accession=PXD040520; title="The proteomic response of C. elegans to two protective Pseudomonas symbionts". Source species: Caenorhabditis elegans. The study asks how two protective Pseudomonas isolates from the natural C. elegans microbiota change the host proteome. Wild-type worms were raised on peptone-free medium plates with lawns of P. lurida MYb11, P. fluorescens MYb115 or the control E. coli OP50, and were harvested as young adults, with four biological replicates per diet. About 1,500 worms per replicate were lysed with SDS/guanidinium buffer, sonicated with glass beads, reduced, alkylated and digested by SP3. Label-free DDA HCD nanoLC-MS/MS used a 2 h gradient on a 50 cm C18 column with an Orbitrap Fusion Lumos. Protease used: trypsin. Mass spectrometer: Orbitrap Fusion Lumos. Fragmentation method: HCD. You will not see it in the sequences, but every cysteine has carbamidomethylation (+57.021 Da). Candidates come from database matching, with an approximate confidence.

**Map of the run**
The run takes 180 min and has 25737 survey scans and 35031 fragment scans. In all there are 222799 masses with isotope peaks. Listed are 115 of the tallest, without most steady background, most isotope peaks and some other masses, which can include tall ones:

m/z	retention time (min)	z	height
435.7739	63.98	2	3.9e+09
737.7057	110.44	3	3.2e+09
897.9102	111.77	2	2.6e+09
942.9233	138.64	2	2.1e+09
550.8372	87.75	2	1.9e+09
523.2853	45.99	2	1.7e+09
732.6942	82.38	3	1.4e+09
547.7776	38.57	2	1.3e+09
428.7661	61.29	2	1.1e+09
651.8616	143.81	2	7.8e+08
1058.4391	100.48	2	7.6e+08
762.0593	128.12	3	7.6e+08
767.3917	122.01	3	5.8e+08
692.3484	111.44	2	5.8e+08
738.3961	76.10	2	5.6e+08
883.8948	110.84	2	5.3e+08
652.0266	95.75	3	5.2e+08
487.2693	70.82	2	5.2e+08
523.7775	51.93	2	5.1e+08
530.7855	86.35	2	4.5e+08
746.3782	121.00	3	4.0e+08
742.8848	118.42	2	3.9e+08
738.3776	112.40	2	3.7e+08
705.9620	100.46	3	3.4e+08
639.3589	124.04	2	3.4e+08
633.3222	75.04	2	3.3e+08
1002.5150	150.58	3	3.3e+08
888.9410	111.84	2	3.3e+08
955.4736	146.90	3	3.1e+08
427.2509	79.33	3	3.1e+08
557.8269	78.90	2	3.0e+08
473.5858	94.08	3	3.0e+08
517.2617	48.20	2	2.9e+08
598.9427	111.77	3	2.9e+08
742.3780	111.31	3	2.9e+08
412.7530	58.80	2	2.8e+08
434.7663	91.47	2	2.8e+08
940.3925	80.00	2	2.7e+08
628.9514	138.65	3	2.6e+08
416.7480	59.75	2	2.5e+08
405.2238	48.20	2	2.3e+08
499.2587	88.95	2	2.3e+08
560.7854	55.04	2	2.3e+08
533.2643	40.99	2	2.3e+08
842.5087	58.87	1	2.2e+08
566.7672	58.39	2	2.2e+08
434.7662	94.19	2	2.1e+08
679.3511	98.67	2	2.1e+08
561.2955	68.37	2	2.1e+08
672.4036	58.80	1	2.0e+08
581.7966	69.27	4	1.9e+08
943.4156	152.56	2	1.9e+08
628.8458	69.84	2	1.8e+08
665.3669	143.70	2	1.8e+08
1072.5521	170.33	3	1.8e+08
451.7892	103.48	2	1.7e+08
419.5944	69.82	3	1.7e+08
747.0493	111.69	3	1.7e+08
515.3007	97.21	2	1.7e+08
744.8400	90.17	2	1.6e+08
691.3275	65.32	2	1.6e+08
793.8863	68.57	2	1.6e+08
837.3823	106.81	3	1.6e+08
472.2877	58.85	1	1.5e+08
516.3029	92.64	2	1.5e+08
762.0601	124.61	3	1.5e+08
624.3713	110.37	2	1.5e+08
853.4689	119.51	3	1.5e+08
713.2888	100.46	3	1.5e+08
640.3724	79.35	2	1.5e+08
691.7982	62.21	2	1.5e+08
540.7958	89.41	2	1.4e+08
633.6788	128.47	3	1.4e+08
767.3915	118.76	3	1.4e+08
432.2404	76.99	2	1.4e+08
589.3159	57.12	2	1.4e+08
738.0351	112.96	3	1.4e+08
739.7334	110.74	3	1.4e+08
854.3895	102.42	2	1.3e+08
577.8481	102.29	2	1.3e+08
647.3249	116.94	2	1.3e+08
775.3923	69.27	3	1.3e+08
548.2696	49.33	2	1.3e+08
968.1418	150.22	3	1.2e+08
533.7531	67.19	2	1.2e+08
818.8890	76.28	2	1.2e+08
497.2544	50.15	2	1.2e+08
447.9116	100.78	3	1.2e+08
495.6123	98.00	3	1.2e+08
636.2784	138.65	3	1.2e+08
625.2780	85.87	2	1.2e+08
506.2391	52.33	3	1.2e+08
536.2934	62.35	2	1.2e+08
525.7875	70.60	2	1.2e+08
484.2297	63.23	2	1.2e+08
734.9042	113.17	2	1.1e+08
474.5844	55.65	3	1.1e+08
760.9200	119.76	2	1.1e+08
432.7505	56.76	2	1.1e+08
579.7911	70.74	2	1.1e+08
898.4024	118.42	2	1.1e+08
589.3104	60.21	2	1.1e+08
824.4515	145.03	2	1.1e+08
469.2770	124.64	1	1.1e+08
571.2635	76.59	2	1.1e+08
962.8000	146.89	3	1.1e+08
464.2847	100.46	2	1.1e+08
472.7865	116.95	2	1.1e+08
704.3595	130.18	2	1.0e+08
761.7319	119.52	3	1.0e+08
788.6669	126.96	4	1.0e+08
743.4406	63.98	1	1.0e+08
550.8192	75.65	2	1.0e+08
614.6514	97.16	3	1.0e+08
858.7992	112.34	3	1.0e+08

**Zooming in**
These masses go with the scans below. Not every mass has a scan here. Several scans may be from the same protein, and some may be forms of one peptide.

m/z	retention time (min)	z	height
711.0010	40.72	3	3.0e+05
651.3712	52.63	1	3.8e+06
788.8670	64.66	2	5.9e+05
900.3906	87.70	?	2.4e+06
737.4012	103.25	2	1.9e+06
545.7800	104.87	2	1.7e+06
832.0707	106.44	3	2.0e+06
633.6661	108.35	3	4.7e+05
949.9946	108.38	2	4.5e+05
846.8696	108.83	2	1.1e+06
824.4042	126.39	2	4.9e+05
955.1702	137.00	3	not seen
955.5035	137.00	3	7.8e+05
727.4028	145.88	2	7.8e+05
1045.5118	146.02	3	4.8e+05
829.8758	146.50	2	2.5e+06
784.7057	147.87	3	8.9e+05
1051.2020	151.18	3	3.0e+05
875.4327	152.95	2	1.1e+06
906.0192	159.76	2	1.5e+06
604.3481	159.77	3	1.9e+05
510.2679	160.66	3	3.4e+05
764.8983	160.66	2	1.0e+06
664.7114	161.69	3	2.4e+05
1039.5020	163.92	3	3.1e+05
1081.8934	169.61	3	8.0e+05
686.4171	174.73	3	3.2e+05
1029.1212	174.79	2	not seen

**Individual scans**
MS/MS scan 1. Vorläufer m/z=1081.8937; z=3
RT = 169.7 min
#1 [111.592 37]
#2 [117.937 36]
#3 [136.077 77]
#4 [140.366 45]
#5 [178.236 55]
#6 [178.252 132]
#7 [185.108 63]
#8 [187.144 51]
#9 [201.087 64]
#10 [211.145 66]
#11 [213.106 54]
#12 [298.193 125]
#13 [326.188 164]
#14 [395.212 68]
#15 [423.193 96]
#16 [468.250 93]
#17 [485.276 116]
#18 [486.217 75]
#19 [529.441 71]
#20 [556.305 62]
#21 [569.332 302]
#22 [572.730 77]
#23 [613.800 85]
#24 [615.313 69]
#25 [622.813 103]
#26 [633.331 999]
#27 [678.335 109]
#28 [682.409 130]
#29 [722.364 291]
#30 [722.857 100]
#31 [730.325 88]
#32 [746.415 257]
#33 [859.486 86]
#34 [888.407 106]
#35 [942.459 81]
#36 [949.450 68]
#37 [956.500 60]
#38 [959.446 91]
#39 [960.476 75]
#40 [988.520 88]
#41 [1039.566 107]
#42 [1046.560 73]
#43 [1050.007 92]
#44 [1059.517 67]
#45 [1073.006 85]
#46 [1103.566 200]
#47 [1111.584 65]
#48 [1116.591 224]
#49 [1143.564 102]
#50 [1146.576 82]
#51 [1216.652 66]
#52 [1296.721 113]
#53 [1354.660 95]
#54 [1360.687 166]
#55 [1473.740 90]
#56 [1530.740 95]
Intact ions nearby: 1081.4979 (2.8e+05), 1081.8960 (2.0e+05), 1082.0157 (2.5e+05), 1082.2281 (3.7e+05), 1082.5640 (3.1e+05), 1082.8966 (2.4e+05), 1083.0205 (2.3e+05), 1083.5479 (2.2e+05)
Peaks accounted for:
633.331	y(5)
569.332	y(5)-CH4SO
746.415	y(6)
1103.566	y(9)
1360.687	y(12)
682.409	y(6)-CH4SO
485.276	b(5)
1039.566	y(9)-CH4SO
1143.564	b(12)
423.193	y(3)
1354.660	b(14)-H2O
468.250	b(5)-NH3
988.520	y(8)
859.486	y(7)
615.313	y(5)-H2O
1216.652	y(10)
556.305	b(6)
187.144	a(2)
Potential peptides:
- TLGNVATGNDSLTQAVIDLGSLDEILPLM(+15.99)EK, 90%

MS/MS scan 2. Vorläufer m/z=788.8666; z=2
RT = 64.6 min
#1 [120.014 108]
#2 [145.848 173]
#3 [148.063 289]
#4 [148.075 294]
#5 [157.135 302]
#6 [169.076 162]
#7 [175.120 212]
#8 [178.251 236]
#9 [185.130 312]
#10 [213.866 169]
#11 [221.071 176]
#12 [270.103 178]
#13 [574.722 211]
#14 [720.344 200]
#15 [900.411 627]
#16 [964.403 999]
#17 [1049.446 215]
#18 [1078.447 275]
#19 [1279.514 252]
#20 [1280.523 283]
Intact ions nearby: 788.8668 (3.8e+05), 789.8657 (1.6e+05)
Peaks accounted for:
964.403	y(8)
900.411	y(8)-CH4SO
185.130	b(2)
157.135	a(2)
1280.523	y(11) 13C
1078.447	y(9)
1279.514	y(11)
175.120	y(1)
Potential peptides:
- AILSNNPSEDDM(+15.99)VR, 90%

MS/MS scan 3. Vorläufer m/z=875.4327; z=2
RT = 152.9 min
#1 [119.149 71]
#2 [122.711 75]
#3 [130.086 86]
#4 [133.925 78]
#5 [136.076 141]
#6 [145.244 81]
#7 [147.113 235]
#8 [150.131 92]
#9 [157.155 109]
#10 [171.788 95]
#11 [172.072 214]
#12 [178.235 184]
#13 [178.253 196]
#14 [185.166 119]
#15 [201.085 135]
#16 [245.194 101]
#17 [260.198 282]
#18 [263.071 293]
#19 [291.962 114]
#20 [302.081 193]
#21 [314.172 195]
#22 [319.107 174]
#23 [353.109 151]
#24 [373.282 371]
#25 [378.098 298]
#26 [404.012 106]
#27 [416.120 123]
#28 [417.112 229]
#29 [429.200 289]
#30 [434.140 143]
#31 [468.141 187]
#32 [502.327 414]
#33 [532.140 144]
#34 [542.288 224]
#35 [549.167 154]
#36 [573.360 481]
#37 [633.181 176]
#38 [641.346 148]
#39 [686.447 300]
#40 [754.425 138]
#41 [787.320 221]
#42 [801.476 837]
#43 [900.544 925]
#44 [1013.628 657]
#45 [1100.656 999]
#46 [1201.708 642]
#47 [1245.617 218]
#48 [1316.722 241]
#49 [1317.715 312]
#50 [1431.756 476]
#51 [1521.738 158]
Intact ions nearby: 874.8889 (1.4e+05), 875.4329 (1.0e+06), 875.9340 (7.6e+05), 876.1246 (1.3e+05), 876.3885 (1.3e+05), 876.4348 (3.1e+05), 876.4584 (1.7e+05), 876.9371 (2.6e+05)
Peaks accounted for:
1100.656	y(10)
900.544	y(8)
801.476	y(7)
1013.628	y(9)
1201.708	y(11)
573.360	y(5)
1431.756	y(13)
502.327	y(4)
373.282	y(3)
1317.715	y(12) 13C
686.447	y(6)
378.098	int. M(+15.99)DD
263.071	int. M(+15.99)D
429.200	int. DLAE
260.198	y(2)
1316.722	y(12)
147.113	y(1)
417.112	b(4)-NH3
172.072	b(2)
314.172	int. LAE
302.081	b(3)-NH3
633.181	b(6)-NH3
319.107	b(3)
549.167	b(5)
532.140	b(5)-NH3
434.140	b(4)
416.120	b(4)-H2O
130.086	y(1)-NH3
Potential peptides:
- GNM(+15.99)DDTSLVDLAELLK, 99%

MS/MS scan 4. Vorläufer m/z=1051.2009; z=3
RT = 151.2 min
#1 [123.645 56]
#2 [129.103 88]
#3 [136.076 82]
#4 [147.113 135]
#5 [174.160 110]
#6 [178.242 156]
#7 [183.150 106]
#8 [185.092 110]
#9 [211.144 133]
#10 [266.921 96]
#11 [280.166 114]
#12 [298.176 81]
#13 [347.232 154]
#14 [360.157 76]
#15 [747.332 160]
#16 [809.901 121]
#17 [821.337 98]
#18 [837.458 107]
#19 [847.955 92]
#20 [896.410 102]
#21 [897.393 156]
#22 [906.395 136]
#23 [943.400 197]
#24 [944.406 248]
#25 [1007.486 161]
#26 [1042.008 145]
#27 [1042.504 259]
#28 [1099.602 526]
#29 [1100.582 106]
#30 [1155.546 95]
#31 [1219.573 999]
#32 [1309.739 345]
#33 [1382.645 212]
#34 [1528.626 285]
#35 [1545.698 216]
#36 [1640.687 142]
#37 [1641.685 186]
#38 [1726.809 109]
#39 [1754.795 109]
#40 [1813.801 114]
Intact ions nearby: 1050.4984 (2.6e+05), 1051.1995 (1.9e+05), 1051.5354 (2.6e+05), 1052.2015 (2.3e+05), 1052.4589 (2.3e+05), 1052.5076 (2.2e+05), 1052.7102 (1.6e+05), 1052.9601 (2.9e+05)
Peaks accounted for:
1219.573	y(11)
1099.602	b(9)
1309.739	b(11)
1545.698	y(13)
1382.645	y(12)
1007.486	y(9)
747.332	y(7)
280.166	int. LPS-H2O
136.076	imm. Y
298.176	int. LPS
360.157	int. PDF
Potential peptides:
- LRPFM(+15.99)EPIVPLPSIYYPDFIASNQGDR, 90%

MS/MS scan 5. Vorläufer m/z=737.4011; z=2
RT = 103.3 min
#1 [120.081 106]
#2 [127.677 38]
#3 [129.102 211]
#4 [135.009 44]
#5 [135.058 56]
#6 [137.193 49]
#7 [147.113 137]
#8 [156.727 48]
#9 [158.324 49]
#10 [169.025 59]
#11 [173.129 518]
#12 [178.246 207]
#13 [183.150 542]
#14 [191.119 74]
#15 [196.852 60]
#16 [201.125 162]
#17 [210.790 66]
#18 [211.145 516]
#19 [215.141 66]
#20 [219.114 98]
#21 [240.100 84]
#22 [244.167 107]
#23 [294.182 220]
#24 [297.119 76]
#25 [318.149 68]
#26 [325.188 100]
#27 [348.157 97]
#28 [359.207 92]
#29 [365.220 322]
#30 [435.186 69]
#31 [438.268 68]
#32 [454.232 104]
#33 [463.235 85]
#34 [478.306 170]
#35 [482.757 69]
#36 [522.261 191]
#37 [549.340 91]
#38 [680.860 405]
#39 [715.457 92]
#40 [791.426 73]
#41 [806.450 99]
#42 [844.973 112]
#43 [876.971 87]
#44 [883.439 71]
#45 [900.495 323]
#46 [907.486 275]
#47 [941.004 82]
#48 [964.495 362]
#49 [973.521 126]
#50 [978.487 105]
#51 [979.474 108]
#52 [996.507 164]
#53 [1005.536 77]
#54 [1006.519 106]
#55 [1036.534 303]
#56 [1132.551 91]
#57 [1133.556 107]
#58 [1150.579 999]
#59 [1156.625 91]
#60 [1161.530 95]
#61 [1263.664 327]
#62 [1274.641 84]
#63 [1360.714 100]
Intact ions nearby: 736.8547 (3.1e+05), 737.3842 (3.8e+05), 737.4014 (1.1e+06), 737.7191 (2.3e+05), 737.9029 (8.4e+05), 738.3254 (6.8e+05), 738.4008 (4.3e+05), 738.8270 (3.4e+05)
Peaks accounted for:
1150.579	y(10)
183.150	a(2)
211.145	b(2)
680.860	y(12)^2
1263.664	y(11)
365.220	y(3)
1036.534	y(9)
907.486	y(8)
294.182	y(2)
129.102	y(1)-H2O
478.306	y(4)
996.507	b(9)
147.113	y(1)
979.474	b(9)-NH3
1133.556	y(10)-NH3
120.081	imm. F
978.487	b(9)-H2O
454.232	int. PINE
325.188	int. PIN
1360.714	y(12)
806.450	y(7)
219.114	int. AF
549.340	y(5)
191.119	int. AF-CO
438.268	b(4)
Potential peptides:
- LPINETQEAIAFK, 99%

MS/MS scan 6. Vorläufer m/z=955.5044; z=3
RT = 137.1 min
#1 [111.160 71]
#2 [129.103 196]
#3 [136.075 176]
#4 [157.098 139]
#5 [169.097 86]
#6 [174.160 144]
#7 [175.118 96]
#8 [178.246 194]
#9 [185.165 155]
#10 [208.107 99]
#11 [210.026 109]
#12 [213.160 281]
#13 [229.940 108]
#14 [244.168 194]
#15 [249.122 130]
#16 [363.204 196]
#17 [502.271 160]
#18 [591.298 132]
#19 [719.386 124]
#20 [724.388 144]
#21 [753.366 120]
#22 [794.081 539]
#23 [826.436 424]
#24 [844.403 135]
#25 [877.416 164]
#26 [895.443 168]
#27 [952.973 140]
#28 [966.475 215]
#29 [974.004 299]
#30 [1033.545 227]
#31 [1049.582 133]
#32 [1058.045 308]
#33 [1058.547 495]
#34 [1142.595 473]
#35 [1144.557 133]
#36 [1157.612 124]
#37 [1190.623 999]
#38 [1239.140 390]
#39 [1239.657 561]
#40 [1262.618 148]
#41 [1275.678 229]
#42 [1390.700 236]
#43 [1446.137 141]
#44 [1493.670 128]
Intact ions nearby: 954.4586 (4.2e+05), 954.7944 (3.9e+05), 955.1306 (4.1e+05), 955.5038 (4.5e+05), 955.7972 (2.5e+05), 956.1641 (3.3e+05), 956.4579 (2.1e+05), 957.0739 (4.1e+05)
Peaks accounted for:
1190.623	y(23)^2
1058.547	y(20)^2 13C
1239.140	y(24)^2
1058.045	y(20)^2
974.004	y(18)^2
213.160	b(2)
1390.700	y(12)
1275.678	y(11)
1033.545	y(9)
129.103	y(1)-H2O
363.204	int. PPPA
185.165	a(2)
591.298	y(5)
719.386	y(6)
Potential peptides:
- VLSSPPPAPAPTSSAIDELNSLKDSLEK as its M+1 isotope, 90%

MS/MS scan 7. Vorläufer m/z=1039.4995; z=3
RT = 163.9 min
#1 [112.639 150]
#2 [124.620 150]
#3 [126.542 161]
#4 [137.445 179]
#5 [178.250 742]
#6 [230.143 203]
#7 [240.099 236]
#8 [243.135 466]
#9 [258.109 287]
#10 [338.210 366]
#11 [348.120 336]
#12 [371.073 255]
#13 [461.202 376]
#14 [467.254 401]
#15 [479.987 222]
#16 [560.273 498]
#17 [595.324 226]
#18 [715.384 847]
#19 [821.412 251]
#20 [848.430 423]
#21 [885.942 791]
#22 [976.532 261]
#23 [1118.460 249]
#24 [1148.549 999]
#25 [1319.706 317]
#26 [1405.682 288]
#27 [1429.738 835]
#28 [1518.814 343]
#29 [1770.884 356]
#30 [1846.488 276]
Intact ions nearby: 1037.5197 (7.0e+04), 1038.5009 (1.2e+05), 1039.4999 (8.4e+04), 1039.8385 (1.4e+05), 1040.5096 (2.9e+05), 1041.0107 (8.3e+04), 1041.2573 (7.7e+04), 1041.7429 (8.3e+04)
Peaks accounted for:
715.384	y(12)^2
885.942	y(15)^2
848.430	y(7)
467.254	b(4)
338.210	b(3)
1770.884	y(15)
976.532	y(8)
Potential peptides:
- (-17.03)-QIIEQIEGGM(+15.99)FTPEDPDQLKDLSNMLR, 60%
- something unlisted, 40%

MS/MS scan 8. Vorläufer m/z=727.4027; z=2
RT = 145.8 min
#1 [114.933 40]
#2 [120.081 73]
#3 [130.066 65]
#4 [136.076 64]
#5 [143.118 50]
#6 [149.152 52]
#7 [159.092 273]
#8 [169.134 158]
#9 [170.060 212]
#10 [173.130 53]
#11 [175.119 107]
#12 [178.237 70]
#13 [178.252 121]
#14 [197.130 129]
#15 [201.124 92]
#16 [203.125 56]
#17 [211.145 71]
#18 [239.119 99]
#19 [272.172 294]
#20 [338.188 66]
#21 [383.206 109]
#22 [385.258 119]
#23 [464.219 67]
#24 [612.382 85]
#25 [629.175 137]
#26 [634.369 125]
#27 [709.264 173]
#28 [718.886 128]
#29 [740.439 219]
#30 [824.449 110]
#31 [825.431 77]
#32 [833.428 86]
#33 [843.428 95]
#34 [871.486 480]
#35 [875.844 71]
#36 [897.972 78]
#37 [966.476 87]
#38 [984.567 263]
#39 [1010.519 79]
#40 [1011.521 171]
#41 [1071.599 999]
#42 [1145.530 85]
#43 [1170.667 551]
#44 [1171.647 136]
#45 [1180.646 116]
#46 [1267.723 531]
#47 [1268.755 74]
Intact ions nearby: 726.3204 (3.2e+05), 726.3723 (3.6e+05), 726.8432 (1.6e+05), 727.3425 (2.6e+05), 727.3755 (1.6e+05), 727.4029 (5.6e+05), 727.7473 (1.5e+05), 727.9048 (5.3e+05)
Peaks accounted for:
1071.599	y(9)
1170.667	y(10)
1267.723	y(11)
871.486	y(7)
272.172	y(2)
159.092	imm. W
984.567	y(8)
740.439	y(6)
169.134	int. PV-CO
197.130	int. PV
718.886	precursor-NH3^2
634.369	y(11)^2
385.258	y(3)
383.206	b(3)
175.119	y(1)
201.124	int. SL
612.382	y(5)
211.145	int. LP
173.130	int. SL-CO
Potential peptides:
- WPVSLMQNLLPR, 99%

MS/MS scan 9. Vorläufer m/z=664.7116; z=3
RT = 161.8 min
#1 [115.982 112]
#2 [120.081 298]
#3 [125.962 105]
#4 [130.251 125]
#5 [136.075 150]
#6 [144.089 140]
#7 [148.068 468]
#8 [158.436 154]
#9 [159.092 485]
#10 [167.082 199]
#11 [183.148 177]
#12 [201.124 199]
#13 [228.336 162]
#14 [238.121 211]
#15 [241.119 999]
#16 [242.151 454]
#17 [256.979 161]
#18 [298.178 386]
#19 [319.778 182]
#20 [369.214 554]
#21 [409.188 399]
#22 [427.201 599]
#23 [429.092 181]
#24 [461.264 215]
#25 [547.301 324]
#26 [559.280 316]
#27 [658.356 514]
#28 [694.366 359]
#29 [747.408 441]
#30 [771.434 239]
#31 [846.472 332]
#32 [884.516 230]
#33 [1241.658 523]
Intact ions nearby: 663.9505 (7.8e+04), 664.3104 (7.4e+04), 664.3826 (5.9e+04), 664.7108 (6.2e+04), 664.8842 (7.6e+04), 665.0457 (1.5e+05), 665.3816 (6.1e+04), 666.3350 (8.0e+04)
Peaks accounted for:
1241.658	y(11)
658.356	y(6)
242.151	b(2)
298.178	int. IPS
559.280	y(5)
771.434	y(7)
884.516	y(8)
Potential peptides:
- LQIPSIVPMELIVEASPR, 90%

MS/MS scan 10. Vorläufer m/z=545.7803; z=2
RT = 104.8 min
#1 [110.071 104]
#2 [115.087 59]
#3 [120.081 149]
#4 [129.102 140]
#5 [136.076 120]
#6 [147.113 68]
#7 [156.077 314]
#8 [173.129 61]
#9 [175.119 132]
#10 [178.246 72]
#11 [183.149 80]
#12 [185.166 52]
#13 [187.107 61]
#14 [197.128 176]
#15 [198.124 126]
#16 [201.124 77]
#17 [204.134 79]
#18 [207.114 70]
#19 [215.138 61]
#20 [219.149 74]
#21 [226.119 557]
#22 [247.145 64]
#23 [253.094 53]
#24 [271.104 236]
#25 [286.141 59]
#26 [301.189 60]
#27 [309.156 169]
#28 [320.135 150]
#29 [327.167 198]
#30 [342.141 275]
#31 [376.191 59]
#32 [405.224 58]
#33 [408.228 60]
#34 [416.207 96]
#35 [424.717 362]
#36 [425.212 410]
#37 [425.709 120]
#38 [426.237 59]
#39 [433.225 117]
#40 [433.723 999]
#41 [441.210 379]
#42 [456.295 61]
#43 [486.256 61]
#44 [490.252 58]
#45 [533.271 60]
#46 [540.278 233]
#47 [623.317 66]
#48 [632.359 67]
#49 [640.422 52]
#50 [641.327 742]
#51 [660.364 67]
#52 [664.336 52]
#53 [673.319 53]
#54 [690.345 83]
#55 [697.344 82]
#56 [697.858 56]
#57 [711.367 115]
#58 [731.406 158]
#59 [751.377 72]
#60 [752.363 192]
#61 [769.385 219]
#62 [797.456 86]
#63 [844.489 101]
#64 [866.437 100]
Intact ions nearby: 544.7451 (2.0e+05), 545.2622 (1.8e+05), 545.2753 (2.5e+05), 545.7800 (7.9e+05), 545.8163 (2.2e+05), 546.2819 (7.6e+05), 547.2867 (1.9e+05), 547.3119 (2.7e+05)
Peaks accounted for:
433.723	y(8)^2
641.327	y(6)
226.119	int. PQ
425.212	y(8)-NH3^2
441.210	y(4)
424.717	y(8)-H2O^2
156.077	y(1)
342.141	y(3)
271.104	y(2)
540.278	y(5)
769.385	y(7)
327.167	int. PQT
752.363	y(7)-NH3
197.128	a(2)
309.156	int. PQT-H2O
731.406	b(7)-H2O
198.124	int. PQ-CO
110.071	imm. H
866.437	y(8)
201.124	int. TV
751.377	y(7)-H2O
207.114	b(2)-H2O
623.317	y(6)-H2O
173.129	int. TV-CO
533.271	b(5)-H2O
426.237	int. PQTV
286.141	int. VAD
376.191	y(7)-H2O^2
253.094	y(2)-H2O
Potential peptides:
- (-17.03)-QIPQTVVADH, 99%

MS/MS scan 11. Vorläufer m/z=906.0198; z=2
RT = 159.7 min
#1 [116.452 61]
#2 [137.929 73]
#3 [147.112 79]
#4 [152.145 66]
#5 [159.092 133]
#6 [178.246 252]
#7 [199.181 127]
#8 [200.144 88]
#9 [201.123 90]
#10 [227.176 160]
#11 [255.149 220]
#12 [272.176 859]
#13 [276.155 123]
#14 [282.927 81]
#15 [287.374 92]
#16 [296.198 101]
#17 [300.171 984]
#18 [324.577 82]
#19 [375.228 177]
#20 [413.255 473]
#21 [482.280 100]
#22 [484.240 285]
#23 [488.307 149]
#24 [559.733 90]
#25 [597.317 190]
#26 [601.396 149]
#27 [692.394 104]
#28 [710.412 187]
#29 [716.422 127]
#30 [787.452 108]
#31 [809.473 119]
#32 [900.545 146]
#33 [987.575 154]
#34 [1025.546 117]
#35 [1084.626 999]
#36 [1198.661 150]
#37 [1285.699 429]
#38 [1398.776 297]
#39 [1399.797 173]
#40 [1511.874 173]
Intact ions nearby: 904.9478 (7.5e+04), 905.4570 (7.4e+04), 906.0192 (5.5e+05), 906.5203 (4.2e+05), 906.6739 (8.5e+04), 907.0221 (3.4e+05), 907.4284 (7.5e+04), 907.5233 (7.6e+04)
Peaks accounted for:
1084.626	y(10)
300.171	b(2)
272.176	a(2)
413.255	b(3)
1285.699	y(12)
1398.776	y(13)
484.240	int. PSLAD
375.228	y(3)
1511.874	y(14)
227.176	int. LL
987.575	y(9)
1198.661	y(11)
488.307	y(4)
601.396	y(5)
900.545	y(8)
159.092	imm. W
716.422	y(6)
199.181	int. LL-CO
276.155	y(2)
787.452	y(7)
201.123	int. LS
147.112	y(1)
Potential peptides:
- WLLLSNPSLADLIVEK, 99%

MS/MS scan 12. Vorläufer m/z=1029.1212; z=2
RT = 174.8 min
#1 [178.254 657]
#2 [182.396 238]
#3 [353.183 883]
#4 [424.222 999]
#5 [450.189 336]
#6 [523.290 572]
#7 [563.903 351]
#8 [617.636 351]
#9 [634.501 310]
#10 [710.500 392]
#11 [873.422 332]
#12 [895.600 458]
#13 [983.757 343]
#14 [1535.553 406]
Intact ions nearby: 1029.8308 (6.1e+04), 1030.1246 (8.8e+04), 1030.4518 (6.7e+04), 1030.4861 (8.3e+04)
Peaks accounted for:
424.222	b(4)
353.183	b(3)
523.290	b(5)
895.600	y(8)
Potential peptides:
- (-17.03)-QIQAVLDANLLPVLINVLK, 60%
- something unlisted, 40%

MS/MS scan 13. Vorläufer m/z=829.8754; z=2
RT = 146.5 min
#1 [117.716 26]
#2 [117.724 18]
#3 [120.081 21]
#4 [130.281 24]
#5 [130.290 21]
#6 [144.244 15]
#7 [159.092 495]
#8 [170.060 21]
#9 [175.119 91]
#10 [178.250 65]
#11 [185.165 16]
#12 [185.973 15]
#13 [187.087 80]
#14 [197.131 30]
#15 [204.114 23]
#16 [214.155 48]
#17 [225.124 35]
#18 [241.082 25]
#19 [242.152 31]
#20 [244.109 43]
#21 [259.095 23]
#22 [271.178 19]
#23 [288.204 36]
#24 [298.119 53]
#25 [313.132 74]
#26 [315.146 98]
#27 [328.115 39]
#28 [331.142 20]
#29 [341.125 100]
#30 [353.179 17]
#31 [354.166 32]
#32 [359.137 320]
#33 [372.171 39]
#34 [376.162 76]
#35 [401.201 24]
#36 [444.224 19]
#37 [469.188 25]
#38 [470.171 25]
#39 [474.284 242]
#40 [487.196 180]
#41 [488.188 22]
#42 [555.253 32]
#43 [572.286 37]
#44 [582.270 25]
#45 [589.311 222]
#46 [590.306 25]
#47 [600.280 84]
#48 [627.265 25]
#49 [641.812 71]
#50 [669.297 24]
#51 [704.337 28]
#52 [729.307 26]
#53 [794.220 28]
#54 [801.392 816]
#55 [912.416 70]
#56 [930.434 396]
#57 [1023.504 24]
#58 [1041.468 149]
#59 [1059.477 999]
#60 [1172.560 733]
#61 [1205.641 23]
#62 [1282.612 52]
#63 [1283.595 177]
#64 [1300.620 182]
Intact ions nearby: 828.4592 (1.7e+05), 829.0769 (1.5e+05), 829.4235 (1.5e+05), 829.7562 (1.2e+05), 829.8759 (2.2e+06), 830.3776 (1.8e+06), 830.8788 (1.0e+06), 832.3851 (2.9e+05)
Peaks accounted for:
1059.477	y(8)
801.392	y(6)
1172.560	y(9)
159.092	imm. W
930.434	y(7)
359.137	b(3)
474.284	y(3)
589.311	y(4)
1300.620	y(10)
487.196	b(4)
1283.595	y(10)-NH3
1041.468	y(8)-H2O
341.125	b(3)-H2O
315.146	int. WQ
175.119	y(1)
600.280	b(5)
641.812	y(10)-H2O^2
912.416	y(7)-H2O
1282.612	y(10)-H2O
214.155	int. QI-CO
244.109	int. GW
328.115	int. PDD
372.171	int. GWQ
572.286	y(4)-NH3
288.204	y(2)
242.152	int. QI
704.337	y(5)
582.270	b(5)-H2O
469.188	b(4)-H2O
470.171	b(4)-NH3
241.082	int. EE-H2O
401.201	y(6)^2
259.095	int. EE
331.142	a(3)
271.178	y(2)-NH3
Potential peptides:
- DGWQIEEPDDWLR, 99%

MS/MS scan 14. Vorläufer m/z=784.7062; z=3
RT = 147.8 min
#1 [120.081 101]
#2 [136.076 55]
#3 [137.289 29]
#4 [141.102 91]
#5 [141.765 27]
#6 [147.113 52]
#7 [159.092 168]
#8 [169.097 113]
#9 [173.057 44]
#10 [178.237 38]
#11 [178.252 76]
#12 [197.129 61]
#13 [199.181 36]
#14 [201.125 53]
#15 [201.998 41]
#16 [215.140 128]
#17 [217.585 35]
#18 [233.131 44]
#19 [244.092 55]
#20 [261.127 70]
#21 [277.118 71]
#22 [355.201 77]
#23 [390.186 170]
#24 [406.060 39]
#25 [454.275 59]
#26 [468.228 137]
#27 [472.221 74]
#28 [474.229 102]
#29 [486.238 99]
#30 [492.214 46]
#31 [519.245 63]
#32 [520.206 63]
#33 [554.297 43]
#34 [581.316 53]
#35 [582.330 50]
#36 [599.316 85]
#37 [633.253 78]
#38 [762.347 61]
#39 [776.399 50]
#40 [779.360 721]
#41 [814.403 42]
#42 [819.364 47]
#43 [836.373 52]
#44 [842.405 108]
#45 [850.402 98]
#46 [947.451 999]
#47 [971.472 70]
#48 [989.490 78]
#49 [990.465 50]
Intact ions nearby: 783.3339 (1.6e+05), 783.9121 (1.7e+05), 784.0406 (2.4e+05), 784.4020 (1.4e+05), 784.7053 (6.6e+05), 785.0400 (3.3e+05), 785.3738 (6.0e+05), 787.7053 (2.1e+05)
Peaks accounted for:
947.451	y(8)
779.360	y(6)
390.186	y(6)^2
159.092	imm. W
468.228	b(4)-H2O
215.140	a(2)
169.097	int. PA
842.405	b(7)
474.229	y(8)^2
120.081	imm. F
486.238	b(4)
850.402	y(7)
141.102	int. PA-CO
599.316	b(5)
633.253	int. PYENE
989.490	b(8)
472.221	int. WGID
277.118	int. FE
971.472	b(8)-H2O
261.127	int. PY
519.245	y(4)
520.206	int. DQFE
136.076	imm. Y
244.092	int. DQ
581.316	b(5)-H2O
201.125	int. SL
147.113	y(1)
492.214	int. QFES
233.131	int. PY-CO
Potential peptides:
- EIWGIDQFESSLPAPYENEK, 90%

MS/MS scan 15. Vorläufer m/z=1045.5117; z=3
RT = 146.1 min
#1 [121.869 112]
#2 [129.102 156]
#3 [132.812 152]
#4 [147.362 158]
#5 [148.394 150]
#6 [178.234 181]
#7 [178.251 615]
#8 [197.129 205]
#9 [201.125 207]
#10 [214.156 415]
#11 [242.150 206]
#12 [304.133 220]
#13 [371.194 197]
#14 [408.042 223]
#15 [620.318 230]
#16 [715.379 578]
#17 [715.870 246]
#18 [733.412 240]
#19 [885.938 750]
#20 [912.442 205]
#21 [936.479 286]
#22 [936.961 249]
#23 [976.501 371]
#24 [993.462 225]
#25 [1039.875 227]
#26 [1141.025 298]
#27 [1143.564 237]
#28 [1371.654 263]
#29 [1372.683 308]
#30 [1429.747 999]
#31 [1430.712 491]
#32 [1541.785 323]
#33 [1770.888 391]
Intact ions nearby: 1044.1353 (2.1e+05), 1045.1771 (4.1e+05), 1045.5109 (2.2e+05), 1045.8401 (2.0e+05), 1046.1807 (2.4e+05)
Peaks accounted for:
1429.747	y(12)
885.938	y(15)^2
715.379	y(12)^2
214.156	a(2)
1770.888	y(15)
936.479	y(16)^2
733.412	y(6)
1143.564	b(20)^2
620.318	y(5)
201.125	int. LS
242.150	b(2)
371.194	int. IEQ
Potential peptides:
- QIIEQIEGGM(+15.99)FTPEDPDQLKDLSNMLR as its M+1 isotope, 90%

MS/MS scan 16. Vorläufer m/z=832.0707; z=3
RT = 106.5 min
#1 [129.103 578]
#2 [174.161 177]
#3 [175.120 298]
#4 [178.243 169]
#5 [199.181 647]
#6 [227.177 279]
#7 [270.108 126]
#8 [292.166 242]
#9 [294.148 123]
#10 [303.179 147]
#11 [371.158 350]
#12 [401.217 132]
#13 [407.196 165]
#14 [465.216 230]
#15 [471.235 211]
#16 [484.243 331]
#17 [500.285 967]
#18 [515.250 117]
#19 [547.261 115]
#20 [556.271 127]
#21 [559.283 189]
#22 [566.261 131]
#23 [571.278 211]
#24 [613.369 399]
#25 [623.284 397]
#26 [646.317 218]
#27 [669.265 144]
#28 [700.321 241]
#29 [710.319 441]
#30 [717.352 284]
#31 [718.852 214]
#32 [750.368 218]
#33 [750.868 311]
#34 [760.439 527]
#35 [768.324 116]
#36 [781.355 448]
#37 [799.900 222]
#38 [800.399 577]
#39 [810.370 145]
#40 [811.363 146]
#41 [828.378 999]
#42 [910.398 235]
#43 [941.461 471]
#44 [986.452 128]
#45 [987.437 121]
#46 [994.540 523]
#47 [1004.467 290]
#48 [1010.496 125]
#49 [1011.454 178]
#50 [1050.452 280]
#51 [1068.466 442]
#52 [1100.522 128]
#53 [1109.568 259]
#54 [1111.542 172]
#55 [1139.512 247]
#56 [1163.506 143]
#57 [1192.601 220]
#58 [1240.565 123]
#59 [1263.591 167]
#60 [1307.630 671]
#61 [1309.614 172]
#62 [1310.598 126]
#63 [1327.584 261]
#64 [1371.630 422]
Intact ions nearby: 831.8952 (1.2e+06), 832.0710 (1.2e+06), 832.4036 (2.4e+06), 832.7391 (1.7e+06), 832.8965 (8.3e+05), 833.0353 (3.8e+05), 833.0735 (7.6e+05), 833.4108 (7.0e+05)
Peaks accounted for:
199.181	a(2)
129.103	y(1)-H2O
781.355	y(8)
1068.466	y(11)
710.319	y(7)
623.284	y(6)
371.158	int. PASD
484.243	int. PASDL
1004.467	y(11)-CH4SO
717.352	y(8)-CH4SO
1050.452	y(11)-H2O
227.177	b(2)
1327.584	y(14)
1139.512	y(12)
910.398	y(9)
465.216	y(4)
646.317	y(7)-CH4SO
571.278	int. PASDLS
559.283	y(6)-CH4SO
1011.454	y(10)
1263.591	y(14)-CH4SO
401.217	y(4)-CH4SO
566.261	y(5)
1240.565	y(13)
294.148	y(2)
Potential peptides:
- IIPASDLSEQISTAGTEASGTGNM(+15.99)K, 99%

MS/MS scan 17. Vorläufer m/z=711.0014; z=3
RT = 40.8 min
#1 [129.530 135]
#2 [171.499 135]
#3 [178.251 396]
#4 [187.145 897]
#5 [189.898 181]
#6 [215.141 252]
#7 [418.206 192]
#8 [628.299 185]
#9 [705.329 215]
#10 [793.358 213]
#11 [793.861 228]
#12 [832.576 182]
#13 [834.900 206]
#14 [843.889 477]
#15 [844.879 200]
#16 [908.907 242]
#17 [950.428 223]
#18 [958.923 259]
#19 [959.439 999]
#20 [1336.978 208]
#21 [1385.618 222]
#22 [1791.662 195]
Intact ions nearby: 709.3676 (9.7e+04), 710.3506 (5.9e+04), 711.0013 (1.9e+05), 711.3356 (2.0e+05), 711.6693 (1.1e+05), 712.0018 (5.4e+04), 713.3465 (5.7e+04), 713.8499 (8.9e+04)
Peaks accounted for:
187.145	a(2)
843.889	y(16)^2
958.923	y(18)^2
215.141	b(2)
793.861	y(15)^2 13C
950.428	b(18)^2
1385.618	y(13)
705.329	precursor-NH3^3
793.358	y(15)^2
418.206	y(4)
Potential peptides:
- TLTETSLSHNAEEGKDEGGR, 90%

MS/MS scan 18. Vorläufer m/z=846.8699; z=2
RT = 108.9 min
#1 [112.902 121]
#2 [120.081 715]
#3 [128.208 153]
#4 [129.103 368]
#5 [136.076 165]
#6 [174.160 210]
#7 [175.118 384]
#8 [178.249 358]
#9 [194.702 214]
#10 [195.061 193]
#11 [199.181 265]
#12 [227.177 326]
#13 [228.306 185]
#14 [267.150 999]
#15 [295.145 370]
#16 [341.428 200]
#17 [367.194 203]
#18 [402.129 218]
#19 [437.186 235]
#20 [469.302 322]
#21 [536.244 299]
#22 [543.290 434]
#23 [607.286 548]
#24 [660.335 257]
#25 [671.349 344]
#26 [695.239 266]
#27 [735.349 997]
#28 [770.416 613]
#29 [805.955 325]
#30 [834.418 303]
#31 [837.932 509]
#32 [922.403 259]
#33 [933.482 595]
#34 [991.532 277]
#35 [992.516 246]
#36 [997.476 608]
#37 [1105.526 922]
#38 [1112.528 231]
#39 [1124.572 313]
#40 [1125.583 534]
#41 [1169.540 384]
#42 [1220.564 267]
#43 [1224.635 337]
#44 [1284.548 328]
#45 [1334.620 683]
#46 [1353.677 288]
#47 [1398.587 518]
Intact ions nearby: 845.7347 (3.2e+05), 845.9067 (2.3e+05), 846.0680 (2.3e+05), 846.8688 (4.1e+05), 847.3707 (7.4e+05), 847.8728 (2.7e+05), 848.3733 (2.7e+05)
Peaks accounted for:
267.150	a(2)
735.349	y(6)
1105.526	y(10)-CH4SO
120.081	imm. F
770.416	y(7)-CH4SO
997.476	y(8)
933.482	y(8)-CH4SO
607.286	y(5)
1398.587	y(12)
543.290	y(5)-CH4SO
175.118	y(1)
1169.540	y(10)
295.145	b(2)
671.349	y(6)-CH4SO
1284.548	y(11)
834.418	y(7)
536.244	y(4)
437.186	y(3)
136.076	imm. Y
Potential peptides:
- FFNDGDYVQAVM(+15.99)DR, 99%

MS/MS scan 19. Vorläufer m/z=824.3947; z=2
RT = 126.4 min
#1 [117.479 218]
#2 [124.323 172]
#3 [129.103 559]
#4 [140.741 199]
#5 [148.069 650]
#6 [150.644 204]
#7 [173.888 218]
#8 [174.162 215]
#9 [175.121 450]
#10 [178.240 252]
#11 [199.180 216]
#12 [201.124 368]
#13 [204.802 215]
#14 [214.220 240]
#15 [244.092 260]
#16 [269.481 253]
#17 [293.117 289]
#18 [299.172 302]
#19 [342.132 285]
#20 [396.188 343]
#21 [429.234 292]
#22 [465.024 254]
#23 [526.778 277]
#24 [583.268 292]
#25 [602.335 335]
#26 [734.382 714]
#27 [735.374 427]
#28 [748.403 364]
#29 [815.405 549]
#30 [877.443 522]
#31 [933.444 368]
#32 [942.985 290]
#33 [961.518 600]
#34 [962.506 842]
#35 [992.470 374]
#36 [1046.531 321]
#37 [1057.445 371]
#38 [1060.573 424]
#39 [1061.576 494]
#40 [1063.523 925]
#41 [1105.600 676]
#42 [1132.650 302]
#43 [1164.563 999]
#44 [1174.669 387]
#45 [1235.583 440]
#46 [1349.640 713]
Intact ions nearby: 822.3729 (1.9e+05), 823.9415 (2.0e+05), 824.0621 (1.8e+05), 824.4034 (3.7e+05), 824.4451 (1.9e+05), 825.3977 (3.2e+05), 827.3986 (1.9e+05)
Peaks accounted for:
1164.563	y(10)
1063.523	y(9)
1349.640	y(12)
815.405	precursor-H2O^2
877.443	y(7)
175.121	y(1)
1235.583	y(11)
992.470	y(8)
748.403	y(6)
396.188	b(4)-NH3
299.172	b(3)
Potential peptides:
- QGLNATADEIMESIR, 90%

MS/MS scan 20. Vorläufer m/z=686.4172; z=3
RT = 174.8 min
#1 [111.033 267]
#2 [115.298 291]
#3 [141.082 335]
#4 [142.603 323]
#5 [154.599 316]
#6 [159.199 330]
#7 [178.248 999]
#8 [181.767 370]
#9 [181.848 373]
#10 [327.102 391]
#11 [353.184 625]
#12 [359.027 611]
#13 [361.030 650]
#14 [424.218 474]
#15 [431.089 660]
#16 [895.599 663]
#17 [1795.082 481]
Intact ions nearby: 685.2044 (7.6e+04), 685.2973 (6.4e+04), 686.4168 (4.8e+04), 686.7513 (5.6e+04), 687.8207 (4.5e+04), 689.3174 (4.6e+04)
Peaks accounted for:
895.599	y(8)
353.184	b(3)
424.218	b(4)
Potential peptides:
- (-17.03)-QIQAVLDANLLPVLINVLK, 60%
- something unlisted, 40%

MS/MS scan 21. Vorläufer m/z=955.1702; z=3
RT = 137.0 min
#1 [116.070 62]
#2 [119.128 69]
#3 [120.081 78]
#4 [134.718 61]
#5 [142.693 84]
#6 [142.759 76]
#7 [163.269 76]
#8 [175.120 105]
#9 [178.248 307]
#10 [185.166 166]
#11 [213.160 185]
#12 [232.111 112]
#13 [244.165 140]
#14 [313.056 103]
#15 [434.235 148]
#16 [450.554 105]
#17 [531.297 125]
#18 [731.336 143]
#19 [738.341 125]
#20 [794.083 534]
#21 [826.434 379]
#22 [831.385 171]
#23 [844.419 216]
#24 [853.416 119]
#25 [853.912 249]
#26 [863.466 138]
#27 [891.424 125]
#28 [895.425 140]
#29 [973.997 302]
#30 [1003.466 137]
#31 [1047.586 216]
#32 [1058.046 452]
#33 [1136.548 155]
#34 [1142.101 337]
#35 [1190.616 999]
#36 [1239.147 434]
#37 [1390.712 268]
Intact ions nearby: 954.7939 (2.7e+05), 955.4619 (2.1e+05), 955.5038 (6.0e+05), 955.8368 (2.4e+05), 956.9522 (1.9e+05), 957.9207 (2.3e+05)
Peaks accounted for:
1190.616	y(23)^2
1058.046	y(20)^2
1239.147	y(24)^2
1142.101	y(22)^2
973.997	y(18)^2
1390.712	y(12)
213.160	b(2)
185.166	a(2)
531.297	int. PPPAPA
Potential peptides:
- VLSSPPPAPAPTSSAIDELNSLKDSLEK, 90%

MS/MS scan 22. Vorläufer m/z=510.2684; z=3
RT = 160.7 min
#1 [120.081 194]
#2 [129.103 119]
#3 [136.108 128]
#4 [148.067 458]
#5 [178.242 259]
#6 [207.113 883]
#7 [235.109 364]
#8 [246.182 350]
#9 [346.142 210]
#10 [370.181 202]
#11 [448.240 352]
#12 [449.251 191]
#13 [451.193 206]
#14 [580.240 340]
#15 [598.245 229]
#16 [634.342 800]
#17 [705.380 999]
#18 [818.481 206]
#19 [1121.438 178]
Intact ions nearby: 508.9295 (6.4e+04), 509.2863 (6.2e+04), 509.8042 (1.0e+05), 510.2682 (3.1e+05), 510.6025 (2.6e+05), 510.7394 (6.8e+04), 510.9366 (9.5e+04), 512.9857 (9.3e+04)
Peaks accounted for:
705.380	y(7)
207.113	a(2)
634.342	y(6)
235.109	b(2)
448.240	y(4)
246.182	y(2)
580.240	b(5)-H2O
120.081	imm. F
129.103	y(1)-H2O
Potential peptides:
- SFFSEIIASVSDVK, 90%

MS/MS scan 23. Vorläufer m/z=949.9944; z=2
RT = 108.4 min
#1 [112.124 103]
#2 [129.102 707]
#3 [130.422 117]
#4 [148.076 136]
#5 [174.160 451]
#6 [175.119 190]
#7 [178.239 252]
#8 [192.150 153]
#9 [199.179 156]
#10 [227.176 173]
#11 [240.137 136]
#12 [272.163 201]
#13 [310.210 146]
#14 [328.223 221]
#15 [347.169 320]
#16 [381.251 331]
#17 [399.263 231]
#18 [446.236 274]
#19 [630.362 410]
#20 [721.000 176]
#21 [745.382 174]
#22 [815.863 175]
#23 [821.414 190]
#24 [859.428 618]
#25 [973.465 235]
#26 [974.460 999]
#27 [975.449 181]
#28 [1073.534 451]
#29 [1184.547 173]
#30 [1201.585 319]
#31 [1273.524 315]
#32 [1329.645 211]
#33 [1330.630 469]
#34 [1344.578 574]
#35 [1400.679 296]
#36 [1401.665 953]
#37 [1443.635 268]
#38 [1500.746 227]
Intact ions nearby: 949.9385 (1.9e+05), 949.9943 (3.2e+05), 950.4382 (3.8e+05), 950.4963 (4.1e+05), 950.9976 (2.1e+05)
Peaks accounted for:
974.460	y(9)
1401.665	y(13)
859.428	y(8)
1330.630	y(12)
1073.534	y(10)
630.362	y(6)
381.251	b(4)-H2O
347.169	y(3)
1201.585	y(11)
446.236	y(4)
399.263	b(4)
1500.746	y(14)
328.223	b(3)
272.163	int. TAV
175.119	y(1)
745.382	y(7)
1184.547	y(11)-NH3
227.176	b(2)
199.179	a(2)
310.210	b(3)-H2O
Potential peptides:
- LITAVAEQVN(+0.98)NDAIVGDR, 95%

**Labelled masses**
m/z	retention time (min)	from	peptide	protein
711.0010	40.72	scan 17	TLTETSLSHNAEEGKDEGGR	ima-2
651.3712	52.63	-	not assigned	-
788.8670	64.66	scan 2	AILSNNPSEDDM(+15.99)VR	ima-2
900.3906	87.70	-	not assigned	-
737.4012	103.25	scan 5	LPINETQEAIAFK	scpl-4
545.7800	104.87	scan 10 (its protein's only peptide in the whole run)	(-17.03)-QIPQTVVADH	nlp-36 (rests on one peptide)
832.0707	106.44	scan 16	IIPASDLSEQISTAGTEASGTGNM(+15.99)K	pygl-1
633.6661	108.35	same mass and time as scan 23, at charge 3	LITAVAEQVN(+0.98)NDAIVGDR	pygl-1
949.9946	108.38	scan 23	LITAVAEQVN(+0.98)NDAIVGDR	pygl-1
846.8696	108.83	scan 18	FFNDGDYVQAVM(+15.99)DR	pygl-1
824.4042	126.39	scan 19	QGLNATADEIMESIR	inos-1
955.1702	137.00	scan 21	VLSSPPPAPAPTSSAIDELNSLKDSLEK	scpl-4
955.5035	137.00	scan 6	VLSSPPPAPAPTSSAIDELNSLKDSLEK as its M+1 isotope	scpl-4
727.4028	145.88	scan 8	WPVSLMQNLLPR	pygl-1
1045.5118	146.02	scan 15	QIIEQIEGGM(+15.99)FTPEDPDQLKDLSNMLR as its M+1 isotope	pygl-1
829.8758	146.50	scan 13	DGWQIEEPDDWLR	pygl-1
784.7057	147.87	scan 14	EIWGIDQFESSLPAPYENEK	pygl-1
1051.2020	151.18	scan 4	LRPFM(+15.99)EPIVPLPSIYYPDFIASNQGDR	inos-1
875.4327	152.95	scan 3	GNM(+15.99)DDTSLVDLAELLK	scpl-4
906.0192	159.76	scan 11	WLLLSNPSLADLIVEK	pygl-1
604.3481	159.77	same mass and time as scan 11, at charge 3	WLLLSNPSLADLIVEK	pygl-1
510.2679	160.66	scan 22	SFFSEIIASVSDVK	sur-6
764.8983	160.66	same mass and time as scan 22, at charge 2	SFFSEIIASVSDVK	sur-6
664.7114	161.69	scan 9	LQIPSIVPMELIVEASPR	sur-6
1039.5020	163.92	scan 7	(-17.03)-QIIEQIEGGM(+15.99)FTPEDPDQLKDLSNMLR (uncertain)	pygl-1, if the peptide is right
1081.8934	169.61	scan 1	TLGNVATGNDSLTQAVIDLGSLDEILPLM(+15.99)EK	ima-2
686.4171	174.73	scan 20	(-17.03)-QIQAVLDANLLPVLINVLK (uncertain)	ima-2, if the peptide is right
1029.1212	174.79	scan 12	(-17.03)-QIQAVLDANLLPVLINVLK (uncertain)	ima-2, if the peptide is right

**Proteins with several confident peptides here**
- Scans 1, 2 and 17: 3 peptides of Importin subunit alpha-2 (ima-2, P91276). These scans cover residues 2-21, 95-108 and 325-355 of its 531 residues. Scans 12 and 20 may belong here too.
- Scans 3, 5, 6 and 21: 3 peptides of Mitochondrial import inner membrane translocase subunit TIM50 (scpl-4, Q22647). These scans cover residues 65-77, 101-128 and 370-385 of its 452 residues.
- Scans 4 and 19: 2 peptides of Inositol-3-phosphate synthase (inos-1, G5ED01). These scans cover residues 172-198 and 247-261 of its 525 residues.
- Scans 8, 11, 13, 14, 15, 16, 18 and 23: 8 peptides of Alpha-1,4 glucan phosphorylase (pygl-1, Q9N5U1). These scans cover residues 207-219, 291-304, 422-433, 529-544, 660-677, 694-718, 778-804 and 861-880 of its 882 residues. Scan 7 may belong here too.
- Scans 9 and 22: 2 peptides of Serine/threonine-protein phosphatase 2A regulatory subunit sur-6 (sur-6, G5EDR3). These scans cover residues 192-209 and 319-332 of its 495 residues.